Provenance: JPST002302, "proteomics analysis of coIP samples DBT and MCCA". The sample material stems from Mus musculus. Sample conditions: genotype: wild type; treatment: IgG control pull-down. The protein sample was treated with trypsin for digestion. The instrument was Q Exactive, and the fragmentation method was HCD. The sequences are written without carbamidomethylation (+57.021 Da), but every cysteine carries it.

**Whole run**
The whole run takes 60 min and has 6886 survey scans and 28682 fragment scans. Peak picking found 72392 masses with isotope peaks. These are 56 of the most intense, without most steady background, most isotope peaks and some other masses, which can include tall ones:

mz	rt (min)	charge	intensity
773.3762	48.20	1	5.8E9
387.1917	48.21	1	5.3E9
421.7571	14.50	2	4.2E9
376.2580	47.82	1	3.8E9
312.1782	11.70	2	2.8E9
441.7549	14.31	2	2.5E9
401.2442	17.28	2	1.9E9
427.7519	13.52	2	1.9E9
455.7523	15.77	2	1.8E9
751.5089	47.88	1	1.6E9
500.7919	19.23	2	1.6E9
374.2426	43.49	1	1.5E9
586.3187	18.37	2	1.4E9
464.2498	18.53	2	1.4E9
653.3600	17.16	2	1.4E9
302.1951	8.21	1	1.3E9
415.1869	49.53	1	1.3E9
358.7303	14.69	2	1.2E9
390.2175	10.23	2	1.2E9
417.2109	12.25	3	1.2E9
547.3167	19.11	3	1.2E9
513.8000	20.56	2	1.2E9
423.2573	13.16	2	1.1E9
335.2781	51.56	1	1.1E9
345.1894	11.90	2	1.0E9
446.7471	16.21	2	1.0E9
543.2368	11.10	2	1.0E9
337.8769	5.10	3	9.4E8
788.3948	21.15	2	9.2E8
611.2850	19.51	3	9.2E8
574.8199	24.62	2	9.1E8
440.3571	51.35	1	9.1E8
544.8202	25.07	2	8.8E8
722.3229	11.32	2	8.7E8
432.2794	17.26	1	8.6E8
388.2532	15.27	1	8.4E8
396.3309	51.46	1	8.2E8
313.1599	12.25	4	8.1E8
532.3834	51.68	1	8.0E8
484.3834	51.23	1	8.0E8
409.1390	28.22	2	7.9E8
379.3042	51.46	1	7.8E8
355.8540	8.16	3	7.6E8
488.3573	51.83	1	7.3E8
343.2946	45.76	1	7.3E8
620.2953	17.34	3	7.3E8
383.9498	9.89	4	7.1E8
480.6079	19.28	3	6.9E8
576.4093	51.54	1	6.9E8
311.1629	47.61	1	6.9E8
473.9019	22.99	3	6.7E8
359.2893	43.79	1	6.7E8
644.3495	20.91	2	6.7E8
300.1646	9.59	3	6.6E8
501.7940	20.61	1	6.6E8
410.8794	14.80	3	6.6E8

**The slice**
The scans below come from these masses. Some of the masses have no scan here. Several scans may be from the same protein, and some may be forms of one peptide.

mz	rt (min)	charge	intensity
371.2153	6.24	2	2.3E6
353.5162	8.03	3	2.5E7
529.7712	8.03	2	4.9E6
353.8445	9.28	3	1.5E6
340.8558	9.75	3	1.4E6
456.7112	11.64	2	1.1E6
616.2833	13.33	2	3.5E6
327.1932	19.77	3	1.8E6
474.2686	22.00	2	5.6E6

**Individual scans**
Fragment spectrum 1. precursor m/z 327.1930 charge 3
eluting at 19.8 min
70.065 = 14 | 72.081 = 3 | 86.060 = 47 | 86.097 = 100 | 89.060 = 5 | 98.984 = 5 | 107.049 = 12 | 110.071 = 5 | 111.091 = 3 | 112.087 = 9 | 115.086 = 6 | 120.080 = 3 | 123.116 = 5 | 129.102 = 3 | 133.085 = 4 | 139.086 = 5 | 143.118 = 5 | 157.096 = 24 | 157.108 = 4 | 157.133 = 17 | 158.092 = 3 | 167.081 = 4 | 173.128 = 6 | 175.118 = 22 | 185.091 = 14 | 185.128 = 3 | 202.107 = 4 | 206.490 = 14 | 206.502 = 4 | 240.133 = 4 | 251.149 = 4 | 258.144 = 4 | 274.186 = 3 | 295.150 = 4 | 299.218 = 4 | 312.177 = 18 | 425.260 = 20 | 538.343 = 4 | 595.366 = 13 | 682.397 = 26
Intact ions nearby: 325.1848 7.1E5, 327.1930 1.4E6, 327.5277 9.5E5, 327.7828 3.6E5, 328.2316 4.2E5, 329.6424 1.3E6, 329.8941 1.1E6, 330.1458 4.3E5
Rank 1: [Acetyl]-AALSGLLHR
Match probability: 0.80
Other contenders: something else (confidence 0.20)
Protein: Trifunctional enzyme subunit beta, mitochondrial (Hadhb, Q99JY0), if the peptide is right
Labelled peaks: 175.118 (y1), 312.177 (y2), 425.260 (y3), 538.343 (y4), 595.366 (y5), 682.397 (y6), 185.091 (b2), 157.108 (y1-H2O), 158.092 (y1-NH3), 295.150 (y2-NH3), 167.081 (b2-H2O), 86.060 (a1), 157.096 (a2), 157.133 (internal AL-CO), 185.128 (internal AL), 240.133 (internal LSG-H2O), 251.149 (internal LH), 258.144 (internal LSG), 86.097 (immonium L/I), 110.071 (immonium H), 112.087 (immonium R-NH3)

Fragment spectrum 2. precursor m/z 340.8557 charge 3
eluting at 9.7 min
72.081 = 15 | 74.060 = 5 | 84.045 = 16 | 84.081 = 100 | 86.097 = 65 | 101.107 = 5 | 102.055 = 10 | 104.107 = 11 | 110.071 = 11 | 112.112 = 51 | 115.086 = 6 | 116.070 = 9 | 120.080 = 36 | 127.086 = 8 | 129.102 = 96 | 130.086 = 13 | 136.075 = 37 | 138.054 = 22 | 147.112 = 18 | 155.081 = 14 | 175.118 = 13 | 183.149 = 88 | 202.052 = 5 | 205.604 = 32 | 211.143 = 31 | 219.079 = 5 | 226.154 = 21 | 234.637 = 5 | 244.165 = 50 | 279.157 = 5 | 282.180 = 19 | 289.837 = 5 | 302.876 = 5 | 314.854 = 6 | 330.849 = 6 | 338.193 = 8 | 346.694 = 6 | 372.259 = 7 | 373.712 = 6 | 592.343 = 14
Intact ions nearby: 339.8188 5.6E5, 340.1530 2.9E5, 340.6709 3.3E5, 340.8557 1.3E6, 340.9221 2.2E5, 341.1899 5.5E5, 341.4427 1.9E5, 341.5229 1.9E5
Rank 1: [Delta:H(2)C(2)]-ALAM[Oxidation]GYKPK
Match probability: 0.85
Other contenders: something else (confidence 0.15)
Protein: Trifunctional enzyme subunit beta, mitochondrial (Hadhb, Q99JY0)
Labelled peaks: 147.112 (y1), 74.060 (y1^2+), 244.165 (y2), 372.259 (y3), 592.343 (y5), 211.143 (b2), 282.180 (b3), 129.102 (y1-H2O), 130.086 (y1-NH3), 226.154 (y2-H2O), 183.149 (a2), 84.081 (immonium K-NH3), 86.097 (immonium L/I), 101.107 (immonium K), 136.075 (immonium Y)

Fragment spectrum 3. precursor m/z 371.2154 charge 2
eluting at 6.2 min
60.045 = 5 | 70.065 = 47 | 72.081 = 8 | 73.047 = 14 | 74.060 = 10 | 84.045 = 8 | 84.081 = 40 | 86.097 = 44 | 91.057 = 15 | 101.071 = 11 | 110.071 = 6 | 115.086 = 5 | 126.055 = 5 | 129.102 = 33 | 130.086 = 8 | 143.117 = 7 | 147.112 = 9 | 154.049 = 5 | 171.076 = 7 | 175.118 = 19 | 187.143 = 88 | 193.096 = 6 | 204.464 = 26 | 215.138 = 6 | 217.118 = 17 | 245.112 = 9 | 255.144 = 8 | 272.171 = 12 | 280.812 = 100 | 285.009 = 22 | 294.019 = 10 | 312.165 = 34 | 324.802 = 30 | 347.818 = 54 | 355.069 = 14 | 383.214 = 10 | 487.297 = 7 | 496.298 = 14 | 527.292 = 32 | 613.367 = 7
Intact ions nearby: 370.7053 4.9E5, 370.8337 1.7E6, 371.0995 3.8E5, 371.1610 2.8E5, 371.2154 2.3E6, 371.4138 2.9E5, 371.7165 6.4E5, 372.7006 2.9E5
Rank 1: TLSPAPR
Match probability: 0.45
Other contenders: TISPAPR (confidence 0.45)
Leucine and isoleucine cannot be told apart here.
Protein: Protein CBFA2T2 (Cbfa2t2, O70374)
Labelled peaks, taking the likeliest candidate: 175.118 (y1), 272.171 (y2), 527.292 (y5), 215.138 (b2), 255.144 (y2-NH3), 74.060 (a1), 187.143 (a2), 60.045 (immonium S), 70.065 (immonium P), 86.097 (immonium L/I)

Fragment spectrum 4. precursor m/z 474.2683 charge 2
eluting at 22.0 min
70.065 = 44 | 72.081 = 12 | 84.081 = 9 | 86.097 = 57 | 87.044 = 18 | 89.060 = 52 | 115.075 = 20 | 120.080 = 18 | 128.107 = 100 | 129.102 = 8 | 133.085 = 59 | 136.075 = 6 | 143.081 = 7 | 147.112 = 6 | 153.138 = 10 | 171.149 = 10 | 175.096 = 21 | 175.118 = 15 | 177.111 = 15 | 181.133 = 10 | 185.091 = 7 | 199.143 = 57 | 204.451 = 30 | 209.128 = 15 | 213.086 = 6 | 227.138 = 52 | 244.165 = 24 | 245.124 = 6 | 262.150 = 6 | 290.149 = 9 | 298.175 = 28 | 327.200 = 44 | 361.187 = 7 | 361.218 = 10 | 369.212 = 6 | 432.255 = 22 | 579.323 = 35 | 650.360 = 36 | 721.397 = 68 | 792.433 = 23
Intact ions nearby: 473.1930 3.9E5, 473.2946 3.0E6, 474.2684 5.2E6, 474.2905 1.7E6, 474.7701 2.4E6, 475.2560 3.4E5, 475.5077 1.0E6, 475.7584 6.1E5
Rank 1: [Acetyl]-LAAAFAVSR
Match probability: 0.85
Other contenders: something else (confidence 0.15)
Protein: Trifunctional enzyme subunit beta, mitochondrial (Hadhb, Q99JY0)
Labelled peaks: 175.118 (y1), 262.150 (y2), 361.218 (y3), 432.255 (y4), 579.323 (y5), 650.360 (y6), 721.397 (y7), 792.433 (y8), 227.138 (b2), 298.175 (b3), 369.212 (b4), 245.124 (y2-NH3), 209.128 (b2-H2O), 128.107 (a1), 199.143 (a2), 143.081 (internal AA), 290.149 (internal AAF), 361.187 (internal AAAF), 72.081 (immonium V), 86.097 (immonium L/I), 120.080 (immonium F)

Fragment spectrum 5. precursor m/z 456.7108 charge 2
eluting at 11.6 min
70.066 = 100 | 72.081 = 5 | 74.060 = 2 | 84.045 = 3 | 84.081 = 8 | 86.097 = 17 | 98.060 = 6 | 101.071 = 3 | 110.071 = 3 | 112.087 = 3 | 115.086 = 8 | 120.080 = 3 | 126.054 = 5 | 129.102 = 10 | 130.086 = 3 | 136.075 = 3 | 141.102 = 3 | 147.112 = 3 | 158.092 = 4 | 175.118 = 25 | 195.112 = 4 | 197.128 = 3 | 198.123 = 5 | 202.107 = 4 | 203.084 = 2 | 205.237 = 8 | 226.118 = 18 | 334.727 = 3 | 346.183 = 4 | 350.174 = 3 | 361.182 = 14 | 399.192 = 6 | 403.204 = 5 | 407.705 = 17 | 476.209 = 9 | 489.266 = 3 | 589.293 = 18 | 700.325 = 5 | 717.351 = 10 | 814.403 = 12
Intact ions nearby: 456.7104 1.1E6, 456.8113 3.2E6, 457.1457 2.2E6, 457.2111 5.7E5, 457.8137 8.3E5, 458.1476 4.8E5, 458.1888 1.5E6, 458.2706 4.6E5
Rank 1: M[Oxidation]M[Dioxidation]LDLNK
Match probability: 0.40
Other contenders: something else (confidence 0.60)
Protein: Trifunctional enzyme subunit beta, mitochondrial (Hadhb, Q99JY0), if the peptide is right
Labelled peaks: 147.112 (y1), 489.266 (y4), 129.102 (y1-H2O), 130.086 (y1-NH3), 84.081 (immonium K-NH3), 86.097 (immonium L/I)

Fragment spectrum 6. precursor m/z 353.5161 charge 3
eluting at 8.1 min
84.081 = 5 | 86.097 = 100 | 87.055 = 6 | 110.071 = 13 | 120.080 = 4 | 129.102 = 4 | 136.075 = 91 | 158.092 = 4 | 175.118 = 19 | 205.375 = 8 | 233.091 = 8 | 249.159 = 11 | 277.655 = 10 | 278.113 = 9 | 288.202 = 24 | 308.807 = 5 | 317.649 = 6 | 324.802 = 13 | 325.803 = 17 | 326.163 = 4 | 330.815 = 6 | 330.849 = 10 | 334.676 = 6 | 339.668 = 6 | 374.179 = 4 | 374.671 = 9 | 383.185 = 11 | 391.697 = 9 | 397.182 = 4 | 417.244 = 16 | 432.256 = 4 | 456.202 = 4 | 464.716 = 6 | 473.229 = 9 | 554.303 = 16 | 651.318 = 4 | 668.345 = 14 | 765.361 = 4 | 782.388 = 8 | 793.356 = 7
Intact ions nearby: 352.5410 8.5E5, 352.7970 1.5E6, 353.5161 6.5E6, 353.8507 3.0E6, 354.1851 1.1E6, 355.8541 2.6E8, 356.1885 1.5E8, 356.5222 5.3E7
Rank 1: LYNNHEIR
Match probability: 0.99
Protein: Heterogeneous nuclear ribonucleoprotein Q (Syncrip, Q7TMK9)
Labelled peaks: 175.118 (y1), 288.202 (y2), 417.244 (y3), 554.303 (y4), 277.655 (y4^2+), 668.345 (y5), 334.676 (y5^2+), 782.388 (y6), 391.697 (y6^2+), 473.229 (y7^2+), 158.092 (y1-NH3), 651.318 (y5-NH3), 326.163 (y5-NH3^2+), 765.361 (y6-NH3), 383.185 (y6-NH3^2+), 464.716 (y7-NH3^2+), 249.159 (a2), 278.113 (internal YN), 86.097 (immonium L/I), 87.055 (immonium N), 110.071 (immonium H), 136.075 (immonium Y)

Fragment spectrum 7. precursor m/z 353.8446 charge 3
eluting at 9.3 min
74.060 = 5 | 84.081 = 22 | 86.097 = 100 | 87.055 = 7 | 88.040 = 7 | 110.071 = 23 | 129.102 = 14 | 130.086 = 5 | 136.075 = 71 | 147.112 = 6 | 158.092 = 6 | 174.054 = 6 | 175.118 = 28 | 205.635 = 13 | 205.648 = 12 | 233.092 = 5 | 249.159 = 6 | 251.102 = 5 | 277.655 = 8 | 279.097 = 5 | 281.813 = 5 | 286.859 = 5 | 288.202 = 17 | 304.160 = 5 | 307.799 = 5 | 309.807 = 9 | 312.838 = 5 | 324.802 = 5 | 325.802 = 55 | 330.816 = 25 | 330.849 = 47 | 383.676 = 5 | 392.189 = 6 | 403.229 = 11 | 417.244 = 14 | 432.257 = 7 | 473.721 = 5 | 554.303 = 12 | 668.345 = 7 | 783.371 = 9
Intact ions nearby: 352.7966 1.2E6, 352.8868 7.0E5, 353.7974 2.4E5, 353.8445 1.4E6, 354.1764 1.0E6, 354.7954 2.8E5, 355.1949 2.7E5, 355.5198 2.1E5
Relative to scan 6, the neutral mass is about 0.99 Da heavier. Shared peaks include that scan's y1, y2, y3, y4, y4^2+ and y5. Moved by the same mass, divided by the ion's charge: that scan's y6 to 783.371, y7^2+ to 473.721.
Rank 1: LYN[Deamidated]NHEIR
Match probability: 0.90
Other contenders: LYNN[Deamidated]HEIR (confidence 0.10)
The fragments leave the site open.
Protein: Heterogeneous nuclear ribonucleoprotein Q (Syncrip, Q7TMK9)
Labelled peaks, taking the likeliest candidate: 175.118 (y1), 288.202 (y2), 417.244 (y3), 554.303 (y4), 277.655 (y4^2+), 668.345 (y5), 783.371 (y6), 473.721 (y7^2+), 158.092 (y1-NH3), 383.676 (y6-NH3^2+), 249.159 (a2), 251.102 (internal YN[Deamidated]-CO), 279.097 (internal YN[Deamidated]), 86.097 (immonium L/I), 87.055 (immonium N), 110.071 (immonium H), 136.075 (immonium Y)

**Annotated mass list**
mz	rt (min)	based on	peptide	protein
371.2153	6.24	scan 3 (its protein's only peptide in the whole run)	TLSPAPR (I or L uncertain)	Cbfa2t2 (rests on one peptide)
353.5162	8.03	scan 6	LYNNHEIR	Syncrip
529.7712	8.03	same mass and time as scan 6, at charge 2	LYNNHEIR	Syncrip
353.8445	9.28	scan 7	LYN[Deamidated]NHEIR (site uncertain)	Syncrip
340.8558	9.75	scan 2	[Delta:H(2)C(2)]-ALAM[Oxidation]GYKPK	Hadhb
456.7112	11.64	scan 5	M[Oxidation]M[Dioxidation]LDLNK (only a guess)	Hadhb, if the peptide is right
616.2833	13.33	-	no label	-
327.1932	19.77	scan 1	[Acetyl]-AALSGLLHR (uncertain)	Hadhb, if the peptide is right
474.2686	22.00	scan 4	[Acetyl]-LAAAFAVSR	Hadhb

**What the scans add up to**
- Scans 2 and 4: 2 peptides of Trifunctional enzyme subunit beta, mitochondrial (Hadhb, Q99JY0). These scans cover residues 231-239 and 327-335 of its 475 residues. Scans 1 and 5 may belong here too.